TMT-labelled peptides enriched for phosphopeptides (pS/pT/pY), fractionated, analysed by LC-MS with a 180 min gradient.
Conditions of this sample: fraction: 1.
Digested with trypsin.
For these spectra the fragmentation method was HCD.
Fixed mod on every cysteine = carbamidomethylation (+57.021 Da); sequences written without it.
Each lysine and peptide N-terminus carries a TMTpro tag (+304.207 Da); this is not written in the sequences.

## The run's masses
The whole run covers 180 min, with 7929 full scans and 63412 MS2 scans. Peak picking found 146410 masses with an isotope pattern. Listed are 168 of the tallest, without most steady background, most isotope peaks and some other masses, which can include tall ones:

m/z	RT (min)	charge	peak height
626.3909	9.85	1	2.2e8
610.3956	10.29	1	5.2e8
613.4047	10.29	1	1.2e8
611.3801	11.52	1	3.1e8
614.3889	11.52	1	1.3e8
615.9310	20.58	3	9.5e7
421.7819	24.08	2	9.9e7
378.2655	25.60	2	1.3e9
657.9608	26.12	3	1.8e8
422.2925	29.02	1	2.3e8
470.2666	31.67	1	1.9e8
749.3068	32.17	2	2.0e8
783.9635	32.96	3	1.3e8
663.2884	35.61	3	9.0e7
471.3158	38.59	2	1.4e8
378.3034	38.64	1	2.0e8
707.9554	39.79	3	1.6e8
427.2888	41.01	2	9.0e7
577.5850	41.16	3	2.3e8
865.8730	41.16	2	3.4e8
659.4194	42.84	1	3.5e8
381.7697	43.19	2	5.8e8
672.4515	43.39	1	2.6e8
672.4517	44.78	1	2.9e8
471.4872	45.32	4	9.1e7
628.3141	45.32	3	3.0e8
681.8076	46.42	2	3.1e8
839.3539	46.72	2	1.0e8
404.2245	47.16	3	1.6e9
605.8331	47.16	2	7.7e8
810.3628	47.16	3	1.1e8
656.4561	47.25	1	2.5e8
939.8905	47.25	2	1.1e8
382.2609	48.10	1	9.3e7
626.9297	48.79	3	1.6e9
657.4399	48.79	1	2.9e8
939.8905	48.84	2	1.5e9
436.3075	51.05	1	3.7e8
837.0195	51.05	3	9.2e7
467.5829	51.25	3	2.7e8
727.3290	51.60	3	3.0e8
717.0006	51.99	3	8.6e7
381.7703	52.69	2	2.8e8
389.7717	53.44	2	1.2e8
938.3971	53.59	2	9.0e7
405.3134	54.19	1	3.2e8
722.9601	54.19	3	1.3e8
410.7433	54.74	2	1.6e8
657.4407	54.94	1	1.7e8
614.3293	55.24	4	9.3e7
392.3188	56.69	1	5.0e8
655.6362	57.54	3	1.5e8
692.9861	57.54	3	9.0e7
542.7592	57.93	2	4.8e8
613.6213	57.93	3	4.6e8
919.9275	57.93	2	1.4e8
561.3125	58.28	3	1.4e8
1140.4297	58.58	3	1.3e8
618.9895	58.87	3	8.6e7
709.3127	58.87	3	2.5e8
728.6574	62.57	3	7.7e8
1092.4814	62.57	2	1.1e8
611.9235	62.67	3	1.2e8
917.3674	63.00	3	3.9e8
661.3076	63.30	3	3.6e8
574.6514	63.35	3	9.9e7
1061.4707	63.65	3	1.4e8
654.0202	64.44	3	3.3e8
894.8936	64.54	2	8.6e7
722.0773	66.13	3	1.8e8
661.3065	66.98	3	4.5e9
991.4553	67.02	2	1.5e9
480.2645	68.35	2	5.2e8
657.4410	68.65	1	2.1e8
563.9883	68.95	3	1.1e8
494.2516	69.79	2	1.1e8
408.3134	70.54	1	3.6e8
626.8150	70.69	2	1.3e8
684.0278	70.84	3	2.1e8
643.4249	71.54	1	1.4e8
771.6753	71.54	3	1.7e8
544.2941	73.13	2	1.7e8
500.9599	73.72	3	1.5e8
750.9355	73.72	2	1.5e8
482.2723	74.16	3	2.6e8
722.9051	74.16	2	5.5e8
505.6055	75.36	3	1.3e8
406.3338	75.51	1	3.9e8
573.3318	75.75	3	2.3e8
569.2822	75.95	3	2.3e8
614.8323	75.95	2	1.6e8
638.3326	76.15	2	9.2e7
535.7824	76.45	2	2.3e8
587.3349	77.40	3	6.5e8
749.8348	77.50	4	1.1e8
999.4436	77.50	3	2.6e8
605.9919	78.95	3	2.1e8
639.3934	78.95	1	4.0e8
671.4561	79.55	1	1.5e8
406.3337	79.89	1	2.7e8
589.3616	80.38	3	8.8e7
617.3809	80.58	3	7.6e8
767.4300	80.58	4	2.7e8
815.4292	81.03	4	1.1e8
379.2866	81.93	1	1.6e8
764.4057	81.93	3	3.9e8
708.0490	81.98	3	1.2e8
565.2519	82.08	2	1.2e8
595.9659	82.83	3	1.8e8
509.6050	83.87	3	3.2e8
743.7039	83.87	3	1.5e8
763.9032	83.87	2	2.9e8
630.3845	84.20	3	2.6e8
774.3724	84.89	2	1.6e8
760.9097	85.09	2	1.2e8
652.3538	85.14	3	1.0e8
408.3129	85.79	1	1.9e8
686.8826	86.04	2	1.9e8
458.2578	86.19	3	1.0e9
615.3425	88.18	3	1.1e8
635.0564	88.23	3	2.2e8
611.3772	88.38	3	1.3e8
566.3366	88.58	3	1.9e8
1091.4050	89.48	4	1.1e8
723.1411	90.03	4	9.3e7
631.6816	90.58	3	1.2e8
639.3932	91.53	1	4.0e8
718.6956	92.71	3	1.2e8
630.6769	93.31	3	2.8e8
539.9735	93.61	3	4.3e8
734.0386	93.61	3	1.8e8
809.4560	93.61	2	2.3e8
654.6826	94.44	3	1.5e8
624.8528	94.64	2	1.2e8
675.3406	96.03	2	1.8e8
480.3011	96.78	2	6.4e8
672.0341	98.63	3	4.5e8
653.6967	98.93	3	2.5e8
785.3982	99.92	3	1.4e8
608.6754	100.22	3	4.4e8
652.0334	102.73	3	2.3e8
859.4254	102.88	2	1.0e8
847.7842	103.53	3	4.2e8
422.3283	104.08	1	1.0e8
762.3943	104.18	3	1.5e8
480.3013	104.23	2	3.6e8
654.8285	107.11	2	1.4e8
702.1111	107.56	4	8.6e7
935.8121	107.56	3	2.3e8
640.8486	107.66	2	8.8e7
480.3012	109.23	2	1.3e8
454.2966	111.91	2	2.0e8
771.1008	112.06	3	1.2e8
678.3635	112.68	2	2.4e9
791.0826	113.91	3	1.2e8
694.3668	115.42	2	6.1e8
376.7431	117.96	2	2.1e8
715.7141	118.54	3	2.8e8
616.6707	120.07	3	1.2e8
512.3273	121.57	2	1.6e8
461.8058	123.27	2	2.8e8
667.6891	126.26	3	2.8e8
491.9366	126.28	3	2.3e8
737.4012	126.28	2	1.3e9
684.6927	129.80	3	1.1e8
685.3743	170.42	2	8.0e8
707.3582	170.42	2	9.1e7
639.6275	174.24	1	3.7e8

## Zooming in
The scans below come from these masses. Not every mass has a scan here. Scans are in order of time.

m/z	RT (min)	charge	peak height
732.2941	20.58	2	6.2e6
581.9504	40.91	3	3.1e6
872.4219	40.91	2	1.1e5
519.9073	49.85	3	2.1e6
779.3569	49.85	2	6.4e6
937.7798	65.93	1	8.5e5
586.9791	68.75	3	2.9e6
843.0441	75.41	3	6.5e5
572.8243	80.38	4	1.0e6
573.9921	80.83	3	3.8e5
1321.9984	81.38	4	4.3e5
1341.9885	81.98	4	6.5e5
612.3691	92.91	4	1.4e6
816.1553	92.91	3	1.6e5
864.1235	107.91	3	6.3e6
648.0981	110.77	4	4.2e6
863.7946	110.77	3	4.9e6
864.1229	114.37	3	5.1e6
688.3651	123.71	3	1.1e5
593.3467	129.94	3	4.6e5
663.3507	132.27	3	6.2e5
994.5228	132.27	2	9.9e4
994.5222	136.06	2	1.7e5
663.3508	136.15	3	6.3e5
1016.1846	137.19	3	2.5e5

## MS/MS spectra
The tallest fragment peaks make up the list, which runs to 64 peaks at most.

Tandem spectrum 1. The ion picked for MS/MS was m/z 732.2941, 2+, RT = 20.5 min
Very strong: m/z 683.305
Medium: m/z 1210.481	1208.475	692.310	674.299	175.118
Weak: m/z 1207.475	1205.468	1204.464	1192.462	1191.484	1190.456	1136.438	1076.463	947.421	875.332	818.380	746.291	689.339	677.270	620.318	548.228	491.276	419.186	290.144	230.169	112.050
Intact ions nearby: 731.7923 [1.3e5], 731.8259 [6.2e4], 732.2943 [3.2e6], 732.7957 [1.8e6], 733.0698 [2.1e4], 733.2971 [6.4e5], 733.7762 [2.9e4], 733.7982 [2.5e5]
Ranking: {"GEES[+79.9663]EEEDR": "99%"}
Annotation:
- 175.118: y(1)
- 290.144: y(2)
- 419.186: y(3)
- 548.228: y(4)
- 677.270: y(5)
- 491.276: b(2)
- 620.318: b(3)
- 746.291: y(6)-H3PO4
- 875.332: y(7)-H3PO4
- 689.339: b(4)-H3PO4
- 818.380: b(5)-H3PO4
- 947.421: b(6)-H3PO4
- 1076.463: b(7)-H3PO4
- 1191.484: b(8)-H3PO4
- 683.305: precursor-H3PO4^2

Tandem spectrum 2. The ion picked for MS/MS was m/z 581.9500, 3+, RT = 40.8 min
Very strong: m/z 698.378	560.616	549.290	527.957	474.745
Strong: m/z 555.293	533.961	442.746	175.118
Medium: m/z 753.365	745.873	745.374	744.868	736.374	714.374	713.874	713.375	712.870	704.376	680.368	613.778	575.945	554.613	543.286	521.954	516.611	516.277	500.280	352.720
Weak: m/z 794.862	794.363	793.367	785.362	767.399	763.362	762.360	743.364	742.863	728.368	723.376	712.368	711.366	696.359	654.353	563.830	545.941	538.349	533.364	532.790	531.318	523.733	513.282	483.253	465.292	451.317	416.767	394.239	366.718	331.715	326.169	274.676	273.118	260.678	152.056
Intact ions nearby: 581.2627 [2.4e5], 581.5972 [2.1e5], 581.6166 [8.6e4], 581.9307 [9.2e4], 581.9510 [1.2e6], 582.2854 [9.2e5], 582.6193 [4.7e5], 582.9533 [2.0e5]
Ranking: {"SRPSM[+15.9949]S[+79.9663]PTPLDR": "99%"}
Annotation:
- 175.118: y(1)
- 500.280: y(4)
- 698.378: y(6)
- 274.676: b(2)^2
- 366.718: b(4)^2
- 523.733: b(6)^2
- 785.362: b(11)^2
- 273.118: y(2)-NH3
- 483.253: y(4)-NH3
- 680.368: y(6)-H2O
- 767.399: y(7)-H3PO4
- 531.318: b(2)-NH3
- 474.745: b(6)-H3PO4^2
- 613.778: b(8)-H2O^2
- 736.374: b(11)-H3PO4^2
- 549.290: precursor-H3PO4^3
- 560.616: precursor-CH4SO^3
- 575.945: precursor-H2O^3
- 326.169: internal PLD

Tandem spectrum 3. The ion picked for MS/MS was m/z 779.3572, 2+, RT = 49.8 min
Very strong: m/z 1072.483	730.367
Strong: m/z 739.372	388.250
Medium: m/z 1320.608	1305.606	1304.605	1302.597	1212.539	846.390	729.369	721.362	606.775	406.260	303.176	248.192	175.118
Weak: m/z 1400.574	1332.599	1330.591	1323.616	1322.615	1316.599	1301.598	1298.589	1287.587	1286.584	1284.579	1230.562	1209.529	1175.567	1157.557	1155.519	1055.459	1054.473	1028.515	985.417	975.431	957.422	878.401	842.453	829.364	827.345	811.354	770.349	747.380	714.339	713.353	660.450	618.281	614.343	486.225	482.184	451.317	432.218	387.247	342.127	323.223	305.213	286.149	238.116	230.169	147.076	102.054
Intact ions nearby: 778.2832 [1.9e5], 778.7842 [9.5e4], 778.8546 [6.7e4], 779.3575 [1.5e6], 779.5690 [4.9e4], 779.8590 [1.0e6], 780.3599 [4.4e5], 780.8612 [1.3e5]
Ranking: {"T[+79.9663]PEDIGEEQR": "99%"}
Annotation:
- 175.118: y(1)
- 303.176: y(2)
- 432.218: y(3)
- 618.281: y(5)
- 846.390: y(7)
- 975.431: y(8)
- 1072.483: y(9)
- 486.225: b(1)
- 827.345: b(4)
- 286.149: y(2)-NH3
- 713.353: y(6)-H2O
- 714.339: y(6)-NH3
- 829.364: y(7)-NH3
- 957.422: y(8)-H2O
- 1054.473: y(9)-H2O
- 1055.459: y(9)-NH3
- 614.343: b(3)-H3PO4
- 729.369: b(4)-H3PO4
- 842.453: b(5)-H3PO4
- 1028.515: b(7)-H3PO4
- 1157.557: b(8)-H3PO4
- 730.367: precursor-H3PO4^2
- 770.349: precursor-H2O^2
- 342.127: internal PED
- 102.054: E immonium
- 305.213: tag ion

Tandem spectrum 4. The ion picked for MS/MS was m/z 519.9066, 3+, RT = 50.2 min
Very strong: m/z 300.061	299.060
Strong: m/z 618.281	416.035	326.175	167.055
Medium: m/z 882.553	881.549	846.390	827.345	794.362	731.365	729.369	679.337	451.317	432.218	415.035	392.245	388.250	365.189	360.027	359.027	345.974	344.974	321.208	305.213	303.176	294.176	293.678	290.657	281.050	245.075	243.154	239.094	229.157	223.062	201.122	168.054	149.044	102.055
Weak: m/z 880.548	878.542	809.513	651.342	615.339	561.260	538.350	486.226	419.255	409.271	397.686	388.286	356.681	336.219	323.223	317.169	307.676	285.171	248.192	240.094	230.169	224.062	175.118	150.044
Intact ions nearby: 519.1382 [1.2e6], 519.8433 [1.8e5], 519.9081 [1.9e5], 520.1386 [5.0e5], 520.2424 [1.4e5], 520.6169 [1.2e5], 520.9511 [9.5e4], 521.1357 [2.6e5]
Same neutral mass as scan 3, at another charge and at about the same time. Shared peaks include that scan's b(1), b(4), y(1), y(2), y(3), y(5) and y(7).
Ranking: {"T[+79.9663]PEDIGEEQR": "90%"}
Annotation:
- 175.118: y(1)
- 303.176: y(2)
- 432.218: y(3)
- 561.260: y(4)
- 618.281: y(5)
- 731.365: y(6)
- 846.390: y(7)
- 486.226: b(1)
- 827.345: b(4)
- 729.369: b(4)-H3PO4
- 102.055: E immonium
- 305.213: tag ion

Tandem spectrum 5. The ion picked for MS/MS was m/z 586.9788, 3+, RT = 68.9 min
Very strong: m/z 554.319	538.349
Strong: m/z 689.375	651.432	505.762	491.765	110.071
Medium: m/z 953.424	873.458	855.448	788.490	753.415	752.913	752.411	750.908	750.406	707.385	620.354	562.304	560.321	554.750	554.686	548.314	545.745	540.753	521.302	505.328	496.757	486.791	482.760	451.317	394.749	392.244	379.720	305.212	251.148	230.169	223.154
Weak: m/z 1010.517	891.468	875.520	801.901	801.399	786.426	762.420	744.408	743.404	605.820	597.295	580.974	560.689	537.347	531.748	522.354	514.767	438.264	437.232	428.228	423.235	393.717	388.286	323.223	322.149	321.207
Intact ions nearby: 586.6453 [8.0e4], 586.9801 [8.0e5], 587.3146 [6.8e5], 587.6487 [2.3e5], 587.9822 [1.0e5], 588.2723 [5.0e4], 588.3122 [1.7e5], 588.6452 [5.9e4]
Ranking: {"SLDS[+79.9663]PSHISK": "99%"}
Annotation:
- 451.317: y(1)
- 538.349: y(2)
- 651.432: y(3)
- 788.490: y(4)
- 394.749: y(4)^2
- 875.520: y(5)
- 438.264: y(5)^2
- 486.791: y(6)^2
- 392.244: b(1)
- 505.328: b(2)
- 620.354: b(3)
- 554.750: b(7)^2
- 521.302: y(7)-H3PO4^2
- 689.375: b(4)-H3PO4
- 786.426: b(5)-H3PO4
- 873.458: b(6)-H3PO4
- 953.424: b(6)-H2O
- 1010.517: b(7)-H3PO4
- 505.762: b(7)-H3PO4^2
- 545.745: b(7)-H2O^2
- 562.304: b(8)-H3PO4^2
- 605.820: b(9)-H3PO4^2
- 554.319: precursor-H3PO4^3
- 580.974: precursor-H2O^3
- 223.154: internal HI-CO
- 251.148: internal HI
- 322.149: internal PSH
- 110.071: H immonium
- 305.212: tag ion

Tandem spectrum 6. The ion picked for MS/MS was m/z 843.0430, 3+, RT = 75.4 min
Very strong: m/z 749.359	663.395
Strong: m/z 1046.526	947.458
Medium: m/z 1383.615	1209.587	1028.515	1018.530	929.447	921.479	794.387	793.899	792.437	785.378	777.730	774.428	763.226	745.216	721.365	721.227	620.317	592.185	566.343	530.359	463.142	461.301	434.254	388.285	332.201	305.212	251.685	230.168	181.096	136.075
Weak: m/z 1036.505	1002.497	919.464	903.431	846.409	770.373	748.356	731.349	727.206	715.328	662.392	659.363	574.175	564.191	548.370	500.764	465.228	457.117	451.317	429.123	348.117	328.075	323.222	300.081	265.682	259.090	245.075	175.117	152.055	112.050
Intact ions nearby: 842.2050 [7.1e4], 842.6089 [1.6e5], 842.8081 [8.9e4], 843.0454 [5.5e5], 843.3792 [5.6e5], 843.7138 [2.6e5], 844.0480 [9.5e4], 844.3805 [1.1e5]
Ranking: {"EGEEPTVYS[+79.9663]DDEEPKD": "99%"}
Annotation:
- 566.343: y(2)
- 663.395: y(3)
- 332.201: y(3)^2
- 792.437: y(4)
- 921.479: y(5)
- 1036.505: y(6)
- 434.254: b(1)
- 620.317: b(3)
- 749.359: b(4)
- 846.409: b(5)
- 947.458: b(6)
- 1046.526: b(7)
- 1209.587: b(8)
- 774.428: y(4)-H2O
- 1383.615: y(9)-H3PO4
- 731.349: b(4)-H2O
- 929.447: b(6)-H2O
- 1028.515: b(7)-H2O
- 721.365: a(4)
- 919.464: a(6)
- 1018.530: a(7)
- 245.075: internal DE
- 259.090: internal EE
- 530.359: internal PK
- 136.075: Y immonium
- 305.212: tag ion

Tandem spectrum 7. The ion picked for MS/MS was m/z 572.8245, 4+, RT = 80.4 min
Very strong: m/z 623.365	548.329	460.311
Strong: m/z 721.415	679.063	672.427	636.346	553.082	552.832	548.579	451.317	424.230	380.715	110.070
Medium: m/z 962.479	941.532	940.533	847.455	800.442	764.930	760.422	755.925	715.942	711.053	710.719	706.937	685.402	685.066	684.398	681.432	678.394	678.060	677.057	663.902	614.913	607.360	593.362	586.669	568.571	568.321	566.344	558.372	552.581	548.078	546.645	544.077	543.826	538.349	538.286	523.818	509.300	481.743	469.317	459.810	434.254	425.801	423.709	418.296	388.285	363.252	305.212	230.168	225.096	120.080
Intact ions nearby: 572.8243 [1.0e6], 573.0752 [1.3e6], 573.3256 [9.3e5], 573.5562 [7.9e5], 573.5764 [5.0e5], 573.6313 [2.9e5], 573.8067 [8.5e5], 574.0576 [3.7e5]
Ranking: {"LKS[+79.9663]PVLDSHGDK": "99%"}
Annotation:
- 451.317: y(1)
- 566.344: y(2)
- 623.365: y(3)
- 760.422: y(4)
- 380.715: y(4)^2
- 847.455: y(5)
- 424.230: y(5)^2
- 962.479: y(6)
- 481.743: y(6)^2
- 538.286: y(7)^2
- 636.346: y(9)^2
- 418.296: b(1)
- 425.801: b(2)^2
- 509.300: b(3)^2
- 607.360: b(5)^2
- 663.902: b(6)^2
- 721.415: b(7)^2
- 764.930: b(8)^2
- 460.311: b(3)-H3PO4^2
- 558.372: b(5)-H3PO4^2
- 614.913: b(6)-H3PO4^2
- 672.427: b(7)-H3PO4^2
- 715.942: b(8)-H3PO4^2
- 755.925: b(8)-H2O^2
- 548.329: precursor-H3PO4^4
- 568.321: precursor-H2O^4
- 568.571: precursor-NH3^4
- 225.096: internal SH
- 110.070: H immonium
- 305.212: tag ion
- 548.579: precursor-H3PO4^4 M+1

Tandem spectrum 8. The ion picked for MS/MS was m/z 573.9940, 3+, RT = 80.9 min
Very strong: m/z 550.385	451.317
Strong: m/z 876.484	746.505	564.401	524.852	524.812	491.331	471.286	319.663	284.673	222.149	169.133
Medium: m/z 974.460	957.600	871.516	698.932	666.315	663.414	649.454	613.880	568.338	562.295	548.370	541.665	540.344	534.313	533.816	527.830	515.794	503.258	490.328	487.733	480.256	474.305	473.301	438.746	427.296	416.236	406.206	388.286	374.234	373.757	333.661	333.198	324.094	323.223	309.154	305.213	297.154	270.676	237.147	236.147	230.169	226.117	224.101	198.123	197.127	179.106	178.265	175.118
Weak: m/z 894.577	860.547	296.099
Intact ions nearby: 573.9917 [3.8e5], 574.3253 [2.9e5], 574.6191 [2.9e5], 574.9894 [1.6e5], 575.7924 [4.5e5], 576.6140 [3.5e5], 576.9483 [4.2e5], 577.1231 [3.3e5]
Ranking: {"S[+79.9663]PPPPNPVVK": "99%"}
Annotation:
- 451.317: y(1)
- 550.385: y(2)
- 649.454: y(3)
- 746.505: y(4)
- 373.757: y(4)^2
- 860.547: y(5)
- 957.600: y(6)
- 527.830: y(7)^2
- 666.315: b(3)
- 974.460: b(6)
- 471.286: b(2)-H3PO4
- 568.338: b(3)-H3PO4
- 876.484: b(6)-H3PO4
- 309.154: internal PPN
- 406.206: internal PPPN
- 503.258: internal PPPPN
- 305.213: tag ion

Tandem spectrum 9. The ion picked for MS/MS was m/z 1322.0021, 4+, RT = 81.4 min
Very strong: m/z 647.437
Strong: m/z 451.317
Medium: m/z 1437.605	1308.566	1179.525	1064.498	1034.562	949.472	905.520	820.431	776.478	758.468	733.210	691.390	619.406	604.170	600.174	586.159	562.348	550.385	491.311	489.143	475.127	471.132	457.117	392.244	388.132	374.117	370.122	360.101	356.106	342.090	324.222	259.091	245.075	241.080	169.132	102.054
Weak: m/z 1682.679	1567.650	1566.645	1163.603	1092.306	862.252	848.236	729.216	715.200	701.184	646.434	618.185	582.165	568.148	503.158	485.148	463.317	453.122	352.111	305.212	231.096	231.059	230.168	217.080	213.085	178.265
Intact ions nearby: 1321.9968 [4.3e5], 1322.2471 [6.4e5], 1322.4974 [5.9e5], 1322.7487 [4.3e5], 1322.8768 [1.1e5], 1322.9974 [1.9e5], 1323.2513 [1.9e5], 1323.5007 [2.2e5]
Ranking: {"SVAEEEDDEEEDEDDEDEDDEEEDDEDDDEEEEEEEPVK": "90%"}
Annotation:
- 451.317: y(1)
- 550.385: y(2)
- 647.437: y(3)
- 324.222: y(3)^2
- 776.478: y(4)
- 905.520: y(5)
- 1034.562: y(6)
- 1163.603: y(7)
- 392.244: b(1)
- 491.311: b(2)
- 562.348: b(3)
- 691.390: b(4)
- 820.431: b(5)
- 949.472: b(6)
- 1064.498: b(7)
- 1179.525: b(8)
- 1308.566: b(9)
- 1437.605: b(10)
- 1566.645: b(11)
- 758.468: y(4)-H2O
- 463.317: a(2)
- 217.080: internal ED-CO
- 231.059: internal DD
- 231.096: internal EE-CO
- 241.080: internal EE-H2O
- 245.075: internal ED
- 259.091: internal EE
- 342.090: internal EDD-H2O
- 356.106: internal EED-H2O
- 360.101: internal EDD
- 370.122: internal EEE-H2O
- 374.117: internal EED
- 388.132: internal EEE
- 475.127: internal DEDD
- 489.143: internal EEDD
- 503.158: internal EEED
- 102.054: E immonium
- 305.212: tag ion
- 1567.650: b(11) M+1

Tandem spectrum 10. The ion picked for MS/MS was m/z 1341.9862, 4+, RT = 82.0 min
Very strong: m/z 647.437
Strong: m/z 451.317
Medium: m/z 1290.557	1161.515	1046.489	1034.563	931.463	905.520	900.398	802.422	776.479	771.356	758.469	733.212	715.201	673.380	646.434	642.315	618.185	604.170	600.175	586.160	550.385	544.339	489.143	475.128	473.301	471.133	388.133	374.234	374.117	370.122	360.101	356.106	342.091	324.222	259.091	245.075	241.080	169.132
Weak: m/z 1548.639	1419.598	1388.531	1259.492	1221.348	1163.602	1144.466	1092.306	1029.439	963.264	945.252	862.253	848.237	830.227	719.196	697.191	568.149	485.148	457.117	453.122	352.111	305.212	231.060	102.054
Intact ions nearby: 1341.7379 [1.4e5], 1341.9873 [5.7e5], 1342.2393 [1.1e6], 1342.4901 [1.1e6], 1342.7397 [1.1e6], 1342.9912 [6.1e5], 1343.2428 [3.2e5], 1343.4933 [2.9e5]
Compared with scan 9, this peptide measures about 79.94 Da heavier. Recurring here: scan 9's y(1), y(2), y(3), y(3)^2, y(4), y(5), y(6) and y(7). Moved by the same mass: scan 9's b(9) to 1388.531.
Ranking: {"S[+79.9663]VAEEEDDEEEDEDDEDEDDEEEDDEDDDEEEEEEEPVK": "90%"}
Annotation:
- 451.317: y(1)
- 550.385: y(2)
- 647.437: y(3)
- 324.222: y(3)^2
- 776.479: y(4)
- 905.520: y(5)
- 1034.563: y(6)
- 1163.602: y(7)
- 642.315: b(3)
- 771.356: b(4)
- 900.398: b(5)
- 1029.439: b(6)
- 1144.466: b(7)
- 1259.492: b(8)
- 1388.531: b(9)
- 758.469: y(4)-H2O
- 473.301: b(2)-H3PO4
- 544.339: b(3)-H3PO4
- 673.380: b(4)-H3PO4
- 802.422: b(5)-H3PO4
- 931.463: b(6)-H3PO4
- 1046.489: b(7)-H3PO4
- 1161.515: b(8)-H3PO4
- 1290.557: b(9)-H3PO4
- 1419.598: b(10)-H3PO4
- 1548.639: b(11)-H3PO4
- 231.060: internal DD
- 241.080: internal EE-H2O
- 245.075: internal ED
- 259.091: internal EE
- 342.091: internal EDD-H2O
- 356.106: internal EED-H2O
- 360.101: internal EDD
- 370.122: internal EEE-H2O
- 374.117: internal EED
- 388.133: internal EEE
- 475.128: internal DEDD
- 489.143: internal EEDD
- 102.054: E immonium
- 305.212: tag ion

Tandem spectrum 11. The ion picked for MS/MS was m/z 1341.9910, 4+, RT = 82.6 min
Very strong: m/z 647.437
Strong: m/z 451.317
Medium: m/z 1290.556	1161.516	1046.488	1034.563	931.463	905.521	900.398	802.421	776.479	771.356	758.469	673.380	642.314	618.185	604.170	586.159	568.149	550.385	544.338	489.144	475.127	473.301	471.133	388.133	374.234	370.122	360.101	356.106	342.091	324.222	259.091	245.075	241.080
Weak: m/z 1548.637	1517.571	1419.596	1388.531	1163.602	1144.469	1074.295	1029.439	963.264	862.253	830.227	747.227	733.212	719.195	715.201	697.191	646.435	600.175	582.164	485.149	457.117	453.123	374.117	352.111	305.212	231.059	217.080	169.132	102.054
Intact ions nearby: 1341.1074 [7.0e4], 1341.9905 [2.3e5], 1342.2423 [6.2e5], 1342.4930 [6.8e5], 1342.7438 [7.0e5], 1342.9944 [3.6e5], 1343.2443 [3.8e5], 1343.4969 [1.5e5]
Same precursor as scan 10. Recurring here: that scan's y(1), y(2), y(3), y(3)^2, y(4), y(5), y(6) and y(7).
Ranking: {"S[+79.9663]VAEEEDDEEEDEDDEDEDDEEEDDEDDDEEEEEEEPVK": "90%"}
Annotation:
- 451.317: y(1)
- 550.385: y(2)
- 647.437: y(3)
- 324.222: y(3)^2
- 776.479: y(4)
- 905.521: y(5)
- 1034.563: y(6)
- 1163.602: y(7)
- 642.314: b(3)
- 771.356: b(4)
- 900.398: b(5)
- 1029.439: b(6)
- 1144.469: b(7)
- 1388.531: b(9)
- 1517.571: b(10)
- 758.469: y(4)-H2O
- 473.301: b(2)-H3PO4
- 544.338: b(3)-H3PO4
- 673.380: b(4)-H3PO4
- 802.421: b(5)-H3PO4
- 931.463: b(6)-H3PO4
- 1046.488: b(7)-H3PO4
- 1161.516: b(8)-H3PO4
- 1290.556: b(9)-H3PO4
- 1419.596: b(10)-H3PO4
- 1548.637: b(11)-H3PO4
- 217.080: internal ED-CO
- 231.059: internal DD
- 241.080: internal EE-H2O
- 245.075: internal ED
- 259.091: internal EE
- 342.091: internal EDD-H2O
- 356.106: internal EED-H2O
- 360.101: internal EDD
- 370.122: internal EEE-H2O
- 374.117: internal EED
- 388.133: internal EEE
- 475.127: internal DEDD
- 489.144: internal EEDD
- 102.054: E immonium
- 305.212: tag ion

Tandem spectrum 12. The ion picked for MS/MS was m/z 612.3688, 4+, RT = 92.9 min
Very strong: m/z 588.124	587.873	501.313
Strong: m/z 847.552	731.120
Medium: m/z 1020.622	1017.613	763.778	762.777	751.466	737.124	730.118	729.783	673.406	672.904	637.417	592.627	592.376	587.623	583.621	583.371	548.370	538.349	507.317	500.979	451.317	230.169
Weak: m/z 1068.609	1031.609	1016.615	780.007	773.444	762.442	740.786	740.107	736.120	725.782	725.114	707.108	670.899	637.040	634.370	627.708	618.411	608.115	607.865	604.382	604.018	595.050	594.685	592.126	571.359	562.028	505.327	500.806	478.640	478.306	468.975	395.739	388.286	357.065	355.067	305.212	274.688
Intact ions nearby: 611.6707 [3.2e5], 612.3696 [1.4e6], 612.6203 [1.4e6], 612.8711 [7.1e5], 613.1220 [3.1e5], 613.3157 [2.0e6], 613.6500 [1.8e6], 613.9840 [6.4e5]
Ranking: {"SIERPLKS[+79.9663]PLVSK": "99%"}
Annotation:
- 451.317: y(1)
- 538.349: y(2)
- 637.417: y(3)
- 847.552: y(5)
- 505.327: b(2)
- 634.370: b(3)
- 395.739: b(4)^2
- 500.806: b(6)^2
- 478.306: b(7)^3
- 604.018: b(10)^3
- 637.040: b(11)^3
- 780.007: y(9)-H3PO4^2
- 773.444: b(4)-NH3
- 751.466: b(8)-H3PO4^2
- 587.873: precursor-H3PO4^4
- 607.865: precursor-H2O^4
- 608.115: precursor-NH3^4
- 305.212: tag ion
- 478.640: b(7)^3 M+1
- 588.124: precursor-H3PO4^4 M+1

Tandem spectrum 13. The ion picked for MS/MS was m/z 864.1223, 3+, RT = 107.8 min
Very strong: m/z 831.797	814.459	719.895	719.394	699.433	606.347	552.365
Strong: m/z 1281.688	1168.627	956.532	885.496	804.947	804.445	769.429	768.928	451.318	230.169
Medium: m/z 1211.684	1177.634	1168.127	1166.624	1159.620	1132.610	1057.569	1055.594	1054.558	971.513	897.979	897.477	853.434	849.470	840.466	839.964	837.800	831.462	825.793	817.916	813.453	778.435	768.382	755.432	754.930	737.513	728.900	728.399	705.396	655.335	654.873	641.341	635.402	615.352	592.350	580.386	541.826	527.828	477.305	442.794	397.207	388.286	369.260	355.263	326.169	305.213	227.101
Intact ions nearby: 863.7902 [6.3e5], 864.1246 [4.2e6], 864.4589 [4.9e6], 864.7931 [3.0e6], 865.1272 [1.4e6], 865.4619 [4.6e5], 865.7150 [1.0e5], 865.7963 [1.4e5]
Ranking: no confident match

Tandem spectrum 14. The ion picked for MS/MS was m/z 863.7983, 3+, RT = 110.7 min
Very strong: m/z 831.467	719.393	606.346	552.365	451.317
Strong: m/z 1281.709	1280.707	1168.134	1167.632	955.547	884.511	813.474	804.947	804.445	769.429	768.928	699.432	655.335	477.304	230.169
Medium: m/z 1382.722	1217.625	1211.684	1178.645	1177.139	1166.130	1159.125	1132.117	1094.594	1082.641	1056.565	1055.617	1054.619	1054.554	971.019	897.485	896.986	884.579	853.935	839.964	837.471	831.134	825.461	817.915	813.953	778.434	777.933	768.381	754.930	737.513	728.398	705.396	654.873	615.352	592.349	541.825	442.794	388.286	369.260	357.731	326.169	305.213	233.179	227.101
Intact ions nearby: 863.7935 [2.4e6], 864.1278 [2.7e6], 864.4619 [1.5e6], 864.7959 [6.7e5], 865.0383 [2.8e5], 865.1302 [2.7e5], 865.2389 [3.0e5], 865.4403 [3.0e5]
Ranking: {"KFS[+79.9663]EEPEVAANFTK": "99%"}
Annotation:
- 451.317: y(1)
- 552.365: y(2)
- 699.432: y(3)
- 813.474: y(4)
- 884.511: y(5)
- 955.547: y(6)
- 1054.619: y(7)
- 1280.707: y(9)
- 737.513: b(1)
- 369.260: b(1)^2
- 884.579: b(2)
- 442.794: b(2)^2
- 655.335: b(5)^2
- 768.381: b(7)^2
- 817.915: b(8)^2
- 477.304: b(3)-H3PO4^2
- 1082.641: b(4)-H3PO4
- 541.825: b(4)-H3PO4^2
- 1211.684: b(5)-H3PO4
- 606.346: b(5)-H3PO4^2
- 654.873: b(6)-H3PO4^2
- 719.393: b(7)-H3PO4^2
- 768.928: b(8)-H3PO4^2
- 804.445: b(9)-H3PO4^2
- 839.964: b(10)-H3PO4^2
- 896.986: b(11)-H3PO4^2
- 831.134: precursor-H3PO4^3
- 227.101: internal EP
- 326.169: internal PEV
- 305.213: tag ion
- 769.429: b(8)-H3PO4^2 M+1
- 804.947: b(9)-H3PO4^2 M+1
- 897.485: b(11)-H3PO4^2 M+1
- 1055.617: y(7) M+1
- 1281.709: y(9) M+1

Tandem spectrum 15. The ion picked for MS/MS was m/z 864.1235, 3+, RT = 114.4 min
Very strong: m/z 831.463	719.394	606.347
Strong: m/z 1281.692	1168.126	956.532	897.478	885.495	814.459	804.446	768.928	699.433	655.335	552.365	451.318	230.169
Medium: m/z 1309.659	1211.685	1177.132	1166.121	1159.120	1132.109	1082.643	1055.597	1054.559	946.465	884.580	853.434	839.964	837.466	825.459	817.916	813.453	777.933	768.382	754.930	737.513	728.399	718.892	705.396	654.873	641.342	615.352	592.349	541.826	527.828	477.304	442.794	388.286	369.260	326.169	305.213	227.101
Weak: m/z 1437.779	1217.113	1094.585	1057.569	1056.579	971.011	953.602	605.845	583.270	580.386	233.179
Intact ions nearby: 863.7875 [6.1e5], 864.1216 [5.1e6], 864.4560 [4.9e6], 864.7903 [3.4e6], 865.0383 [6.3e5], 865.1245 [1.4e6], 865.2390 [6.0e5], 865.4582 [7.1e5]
Ranking: {"KFS[+79.9663]EEPEVAANFTK as its M+1 isotope": "35%", "none of these": "65%"}
Annotation:
- 451.318: y(1)
- 552.365: y(2)
- 699.433: y(3)
- 737.513: b(1)
- 369.260: b(1)^2
- 884.580: b(2)
- 442.794: b(2)^2
- 1309.659: b(5)
- 655.335: b(5)^2
- 768.382: b(7)^2
- 817.916: b(8)^2
- 853.434: b(9)^2
- 953.602: b(3)-H3PO4
- 477.304: b(3)-H3PO4^2
- 1082.643: b(4)-H3PO4
- 541.826: b(4)-H3PO4^2
- 1211.685: b(5)-H3PO4
- 606.347: b(5)-H3PO4^2
- 654.873: b(6)-H3PO4^2
- 1437.779: b(7)-H3PO4
- 719.394: b(7)-H3PO4^2
- 768.928: b(8)-H3PO4^2
- 804.446: b(9)-H3PO4^2
- 839.964: b(10)-H3PO4^2
- 227.101: internal EP
- 326.169: internal PEV
- 305.213: tag ion

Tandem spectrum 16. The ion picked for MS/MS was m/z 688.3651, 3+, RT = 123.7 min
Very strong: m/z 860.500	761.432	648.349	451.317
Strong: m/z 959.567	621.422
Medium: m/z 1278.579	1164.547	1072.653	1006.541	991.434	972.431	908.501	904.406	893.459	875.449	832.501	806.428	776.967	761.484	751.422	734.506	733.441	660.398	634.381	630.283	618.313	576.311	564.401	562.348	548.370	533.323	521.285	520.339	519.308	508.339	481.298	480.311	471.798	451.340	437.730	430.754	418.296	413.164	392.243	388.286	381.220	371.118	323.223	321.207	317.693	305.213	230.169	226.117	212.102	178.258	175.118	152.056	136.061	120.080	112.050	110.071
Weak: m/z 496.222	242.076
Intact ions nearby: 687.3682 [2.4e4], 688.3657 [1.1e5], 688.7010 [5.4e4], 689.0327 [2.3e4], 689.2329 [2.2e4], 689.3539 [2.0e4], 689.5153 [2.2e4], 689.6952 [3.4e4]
Ranking: {"VDEIVVLSGDNS[+79.9663]K": "99%"}
Annotation:
- 451.317: y(1)
- 618.313: y(2)
- 904.406: y(5)
- 991.434: y(6)
- 496.222: y(6)^2
- 519.308: b(2)
- 648.349: b(3)
- 761.432: b(4)
- 860.500: b(5)
- 959.567: b(6)
- 1072.653: b(7)
- 520.339: y(2)-H3PO4
- 634.381: y(3)-H3PO4
- 317.693: y(3)-H3PO4^2
- 806.428: y(5)-H3PO4
- 893.459: y(6)-H3PO4
- 1006.541: y(7)-H3PO4
- 733.441: a(4)
- 832.501: a(5)
- 305.213: tag ion

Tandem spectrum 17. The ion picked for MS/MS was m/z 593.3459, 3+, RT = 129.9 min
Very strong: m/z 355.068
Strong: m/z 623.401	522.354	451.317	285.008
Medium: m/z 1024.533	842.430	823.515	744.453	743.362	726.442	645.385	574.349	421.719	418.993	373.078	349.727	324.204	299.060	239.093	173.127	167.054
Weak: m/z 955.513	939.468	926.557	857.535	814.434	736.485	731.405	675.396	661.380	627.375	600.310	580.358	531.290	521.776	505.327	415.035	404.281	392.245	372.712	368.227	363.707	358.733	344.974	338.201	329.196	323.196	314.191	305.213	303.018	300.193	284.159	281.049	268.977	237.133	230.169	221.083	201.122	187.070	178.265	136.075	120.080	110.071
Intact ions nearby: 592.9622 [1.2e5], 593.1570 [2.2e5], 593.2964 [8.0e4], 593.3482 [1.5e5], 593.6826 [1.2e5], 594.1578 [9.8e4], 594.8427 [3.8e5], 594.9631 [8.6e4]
Ranking: {"VS[+79.9663]TAVLSITAK": "70%", "VST[+79.9663]AVLSITAK": "30%"}
Annotation, taking the likeliest candidate:
- 451.317: y(1)
- 522.354: y(2)
- 623.401: y(3)
- 736.485: y(4)
- 823.515: y(5)
- 404.281: b(1)
- 743.362: b(4)
- 842.430: b(5)
- 955.513: b(6)
- 505.327: y(2)-NH3
- 574.349: b(3)-H3PO4
- 645.385: b(4)-H3PO4
- 744.453: b(5)-H3PO4
- 857.535: b(6)-H3PO4
- 1024.533: b(7)-H2O
- 814.434: a(5)
- 305.213: tag ion

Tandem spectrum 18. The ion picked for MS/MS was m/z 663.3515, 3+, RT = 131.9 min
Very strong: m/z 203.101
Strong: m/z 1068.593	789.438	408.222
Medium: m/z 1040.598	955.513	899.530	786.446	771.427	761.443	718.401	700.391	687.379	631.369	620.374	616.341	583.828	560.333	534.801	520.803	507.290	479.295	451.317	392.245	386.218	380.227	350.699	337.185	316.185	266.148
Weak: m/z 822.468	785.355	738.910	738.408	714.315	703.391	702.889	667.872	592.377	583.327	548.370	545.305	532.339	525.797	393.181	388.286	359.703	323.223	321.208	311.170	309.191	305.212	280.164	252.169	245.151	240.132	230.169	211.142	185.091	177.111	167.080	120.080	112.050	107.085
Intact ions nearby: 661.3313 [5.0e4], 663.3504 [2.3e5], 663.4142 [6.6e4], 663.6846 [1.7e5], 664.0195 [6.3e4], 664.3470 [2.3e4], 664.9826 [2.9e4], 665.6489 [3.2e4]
Ranking: {"SPAASAPS[+79.9663]LPPAAAVLPS": "99%"}
Annotation:
- 203.101: y(2)
- 316.185: y(3)
- 822.468: y(9)
- 392.245: b(1)
- 560.333: b(3)
- 631.369: b(4)
- 718.401: b(5)
- 789.438: b(6)
- 185.091: y(2)-H2O
- 700.391: b(5)-H2O
- 771.427: b(6)-H2O
- 955.513: b(8)-H3PO4
- 1068.593: b(9)-H3PO4
- 532.339: a(3)
- 761.443: a(6)
- 211.142: internal LP
- 240.132: internal PAA
- 266.148: internal PPA
- 311.170: internal PAAA
- 337.185: internal PPAA
- 408.222: internal PPAAA
- 507.290: internal PPAAAV
- 305.212: tag ion

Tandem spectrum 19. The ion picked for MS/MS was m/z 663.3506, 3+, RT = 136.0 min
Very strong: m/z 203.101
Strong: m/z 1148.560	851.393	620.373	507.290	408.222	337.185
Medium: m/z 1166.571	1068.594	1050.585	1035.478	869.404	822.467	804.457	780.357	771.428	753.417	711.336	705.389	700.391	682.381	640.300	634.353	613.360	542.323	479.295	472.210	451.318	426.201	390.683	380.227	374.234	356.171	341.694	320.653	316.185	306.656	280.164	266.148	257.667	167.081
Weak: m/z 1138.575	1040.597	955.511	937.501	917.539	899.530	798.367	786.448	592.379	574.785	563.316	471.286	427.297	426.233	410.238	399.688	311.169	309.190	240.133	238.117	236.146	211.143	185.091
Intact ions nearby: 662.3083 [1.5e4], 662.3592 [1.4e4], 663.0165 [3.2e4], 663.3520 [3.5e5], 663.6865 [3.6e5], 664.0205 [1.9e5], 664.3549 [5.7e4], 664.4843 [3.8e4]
The same precursor as scan 18, but 4 min later. A modification may sit on another residue here, which would move the fragments between the two sites. Recurring here: scan 18's y(2), y(3) and y(9).
Ranking: {"S[+79.9663]PAASAPSLPPAAAVLPS": "99%"}
Annotation:
- 203.101: y(2)
- 316.185: y(3)
- 822.467: y(9)
- 472.210: b(1)
- 640.300: b(3)
- 711.336: b(4)
- 798.367: b(5)
- 869.404: b(6)
- 1166.571: b(9)
- 185.091: y(2)-H2O
- 804.457: y(9)-H2O
- 917.539: y(10)-H2O
- 471.286: b(2)-H3PO4
- 542.323: b(3)-H3PO4
- 613.360: b(4)-H3PO4
- 700.391: b(5)-H3PO4
- 780.357: b(5)-H2O
- 771.428: b(6)-H3PO4
- 851.393: b(6)-H2O
- 955.511: b(8)-H3PO4
- 1035.478: b(8)-H2O
- 1068.594: b(9)-H3PO4
- 1148.560: b(9)-H2O
- 1138.575: a(9)
- 211.143: internal LP
- 240.133: internal PAA
- 266.148: internal PPA
- 311.169: internal PAAA
- 337.185: internal PPAA
- 408.222: internal PPAAA
- 410.238: internal PAAAV
- 507.290: internal PPAAAV
- 563.316: internal PSLPPA

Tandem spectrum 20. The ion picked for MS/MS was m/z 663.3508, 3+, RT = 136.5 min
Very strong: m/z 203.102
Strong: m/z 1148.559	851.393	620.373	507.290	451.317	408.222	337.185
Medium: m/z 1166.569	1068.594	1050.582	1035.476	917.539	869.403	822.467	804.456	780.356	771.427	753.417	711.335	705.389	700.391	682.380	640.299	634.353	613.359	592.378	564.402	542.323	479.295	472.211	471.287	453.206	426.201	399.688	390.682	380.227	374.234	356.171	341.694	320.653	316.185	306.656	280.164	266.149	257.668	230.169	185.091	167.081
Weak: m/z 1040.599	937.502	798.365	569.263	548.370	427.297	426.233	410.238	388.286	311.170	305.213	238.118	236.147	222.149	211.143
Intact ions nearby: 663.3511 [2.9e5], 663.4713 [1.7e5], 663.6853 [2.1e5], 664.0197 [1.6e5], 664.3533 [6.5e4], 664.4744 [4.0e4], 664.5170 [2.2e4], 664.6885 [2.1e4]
Same precursor as scan 19. Recurring here: that scan's b(3), b(4), b(5), b(6), b(9), y(2), y(3) and y(9).
Ranking: {"S[+79.9663]PAASAPSLPPAAAVLPS": "99%"}
Annotation:
- 203.102: y(2)
- 316.185: y(3)
- 822.467: y(9)
- 472.211: b(1)
- 569.263: b(2)
- 640.299: b(3)
- 711.335: b(4)
- 798.365: b(5)
- 869.403: b(6)
- 1166.569: b(9)
- 185.091: y(2)-H2O
- 804.456: y(9)-H2O
- 917.539: y(10)-H2O
- 471.287: b(2)-H3PO4
- 542.323: b(3)-H3PO4
- 613.359: b(4)-H3PO4
- 700.391: b(5)-H3PO4
- 780.356: b(5)-H2O
- 771.427: b(6)-H3PO4
- 851.393: b(6)-H2O
- 1035.476: b(8)-H2O
- 1068.594: b(9)-H3PO4
- 1148.559: b(9)-H2O
- 211.143: internal LP
- 266.149: internal PPA
- 311.170: internal PAAA
- 337.185: internal PPAA
- 408.222: internal PPAAA
- 410.238: internal PAAAV
- 507.290: internal PPAAAV
- 305.213: tag ion

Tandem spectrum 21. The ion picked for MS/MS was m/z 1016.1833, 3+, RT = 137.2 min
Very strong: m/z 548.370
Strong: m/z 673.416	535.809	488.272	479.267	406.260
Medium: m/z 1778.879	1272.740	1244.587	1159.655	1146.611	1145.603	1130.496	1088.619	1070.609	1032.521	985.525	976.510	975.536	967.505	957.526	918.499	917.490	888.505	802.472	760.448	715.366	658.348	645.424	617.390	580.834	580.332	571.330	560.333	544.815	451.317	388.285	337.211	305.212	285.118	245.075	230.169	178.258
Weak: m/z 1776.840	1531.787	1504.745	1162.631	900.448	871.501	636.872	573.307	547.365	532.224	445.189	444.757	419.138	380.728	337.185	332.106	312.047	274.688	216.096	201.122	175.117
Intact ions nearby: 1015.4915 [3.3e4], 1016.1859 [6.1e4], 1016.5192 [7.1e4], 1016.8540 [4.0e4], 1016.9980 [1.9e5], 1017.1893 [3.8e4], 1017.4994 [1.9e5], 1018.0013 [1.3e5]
Ranking: {"TPGLSQSLALSSDEILDDGQS[+79.9663]PK": "99%"}
Annotation:
- 451.317: y(1)
- 548.370: y(2)
- 274.688: y(2)^2
- 715.366: y(3)
- 900.448: y(5)
- 1130.496: y(7)
- 406.260: b(1)
- 560.333: b(3)
- 673.416: b(4)
- 760.448: b(5)
- 888.505: b(6)
- 975.536: b(7)
- 1088.619: b(8)
- 1159.655: b(9)
- 1272.740: b(10)
- 617.390: y(3)-H3PO4
- 802.472: y(5)-H3PO4
- 917.490: y(6)-H3PO4
- 1032.521: y(7)-H3PO4
- 1145.603: y(8)-H3PO4
- 573.307: y(8)-H3PO4^2
- 957.526: b(7)-H2O
- 1070.609: b(8)-H2O
- 645.424: a(4)
- 201.122: internal LS
- 216.096: internal SQ
- 245.075: internal DE
- 332.106: internal SDE
- 419.138: internal SSDE
- 445.189: internal SDEI
- 305.212: tag ion
- 1146.611: y(8)-H3PO4 M+1

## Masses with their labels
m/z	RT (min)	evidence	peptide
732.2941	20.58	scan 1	GEES[+79.9663]EEEDR
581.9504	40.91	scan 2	SRPSM[+15.9949]S[+79.9663]PTPLDR
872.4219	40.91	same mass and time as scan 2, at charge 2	SRPSM[+15.9949]S[+79.9663]PTPLDR
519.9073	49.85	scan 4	T[+79.9663]PEDIGEEQR
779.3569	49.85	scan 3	T[+79.9663]PEDIGEEQR
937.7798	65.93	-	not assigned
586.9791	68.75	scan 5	SLDS[+79.9663]PSHISK
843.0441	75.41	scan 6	EGEEPTVYS[+79.9663]DDEEPKD
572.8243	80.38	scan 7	LKS[+79.9663]PVLDSHGDK
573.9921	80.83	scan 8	S[+79.9663]PPPPNPVVK
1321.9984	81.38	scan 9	SVAEEEDDEEEDEDDEDEDDEEEDDEDDDEEEEEEEPVK
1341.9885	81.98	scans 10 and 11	S[+79.9663]VAEEEDDEEEDEDDEDEDDEEEDDEDDDEEEEEEEPVK
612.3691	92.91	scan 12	SIERPLKS[+79.9663]PLVSK
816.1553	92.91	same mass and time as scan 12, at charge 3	SIERPLKS[+79.9663]PLVSK
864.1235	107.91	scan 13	not assigned
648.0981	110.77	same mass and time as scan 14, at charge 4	KFS[+79.9663]EEPEVAANFTK
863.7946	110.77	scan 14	KFS[+79.9663]EEPEVAANFTK
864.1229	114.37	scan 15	KFS[+79.9663]EEPEVAANFTK as its M+1 isotope (only a guess)
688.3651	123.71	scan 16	VDEIVVLSGDNS[+79.9663]K
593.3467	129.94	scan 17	VS[+79.9663]TAVLSITAK (site uncertain)
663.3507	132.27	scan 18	SPAASAPS[+79.9663]LPPAAAVLPS
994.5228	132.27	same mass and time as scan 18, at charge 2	SPAASAPS[+79.9663]LPPAAAVLPS
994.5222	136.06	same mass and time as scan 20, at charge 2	S[+79.9663]PAASAPSLPPAAAVLPS
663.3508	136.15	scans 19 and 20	S[+79.9663]PAASAPSLPPAAAVLPS
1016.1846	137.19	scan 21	TPGLSQSLALSSDEILDDGQS[+79.9663]PK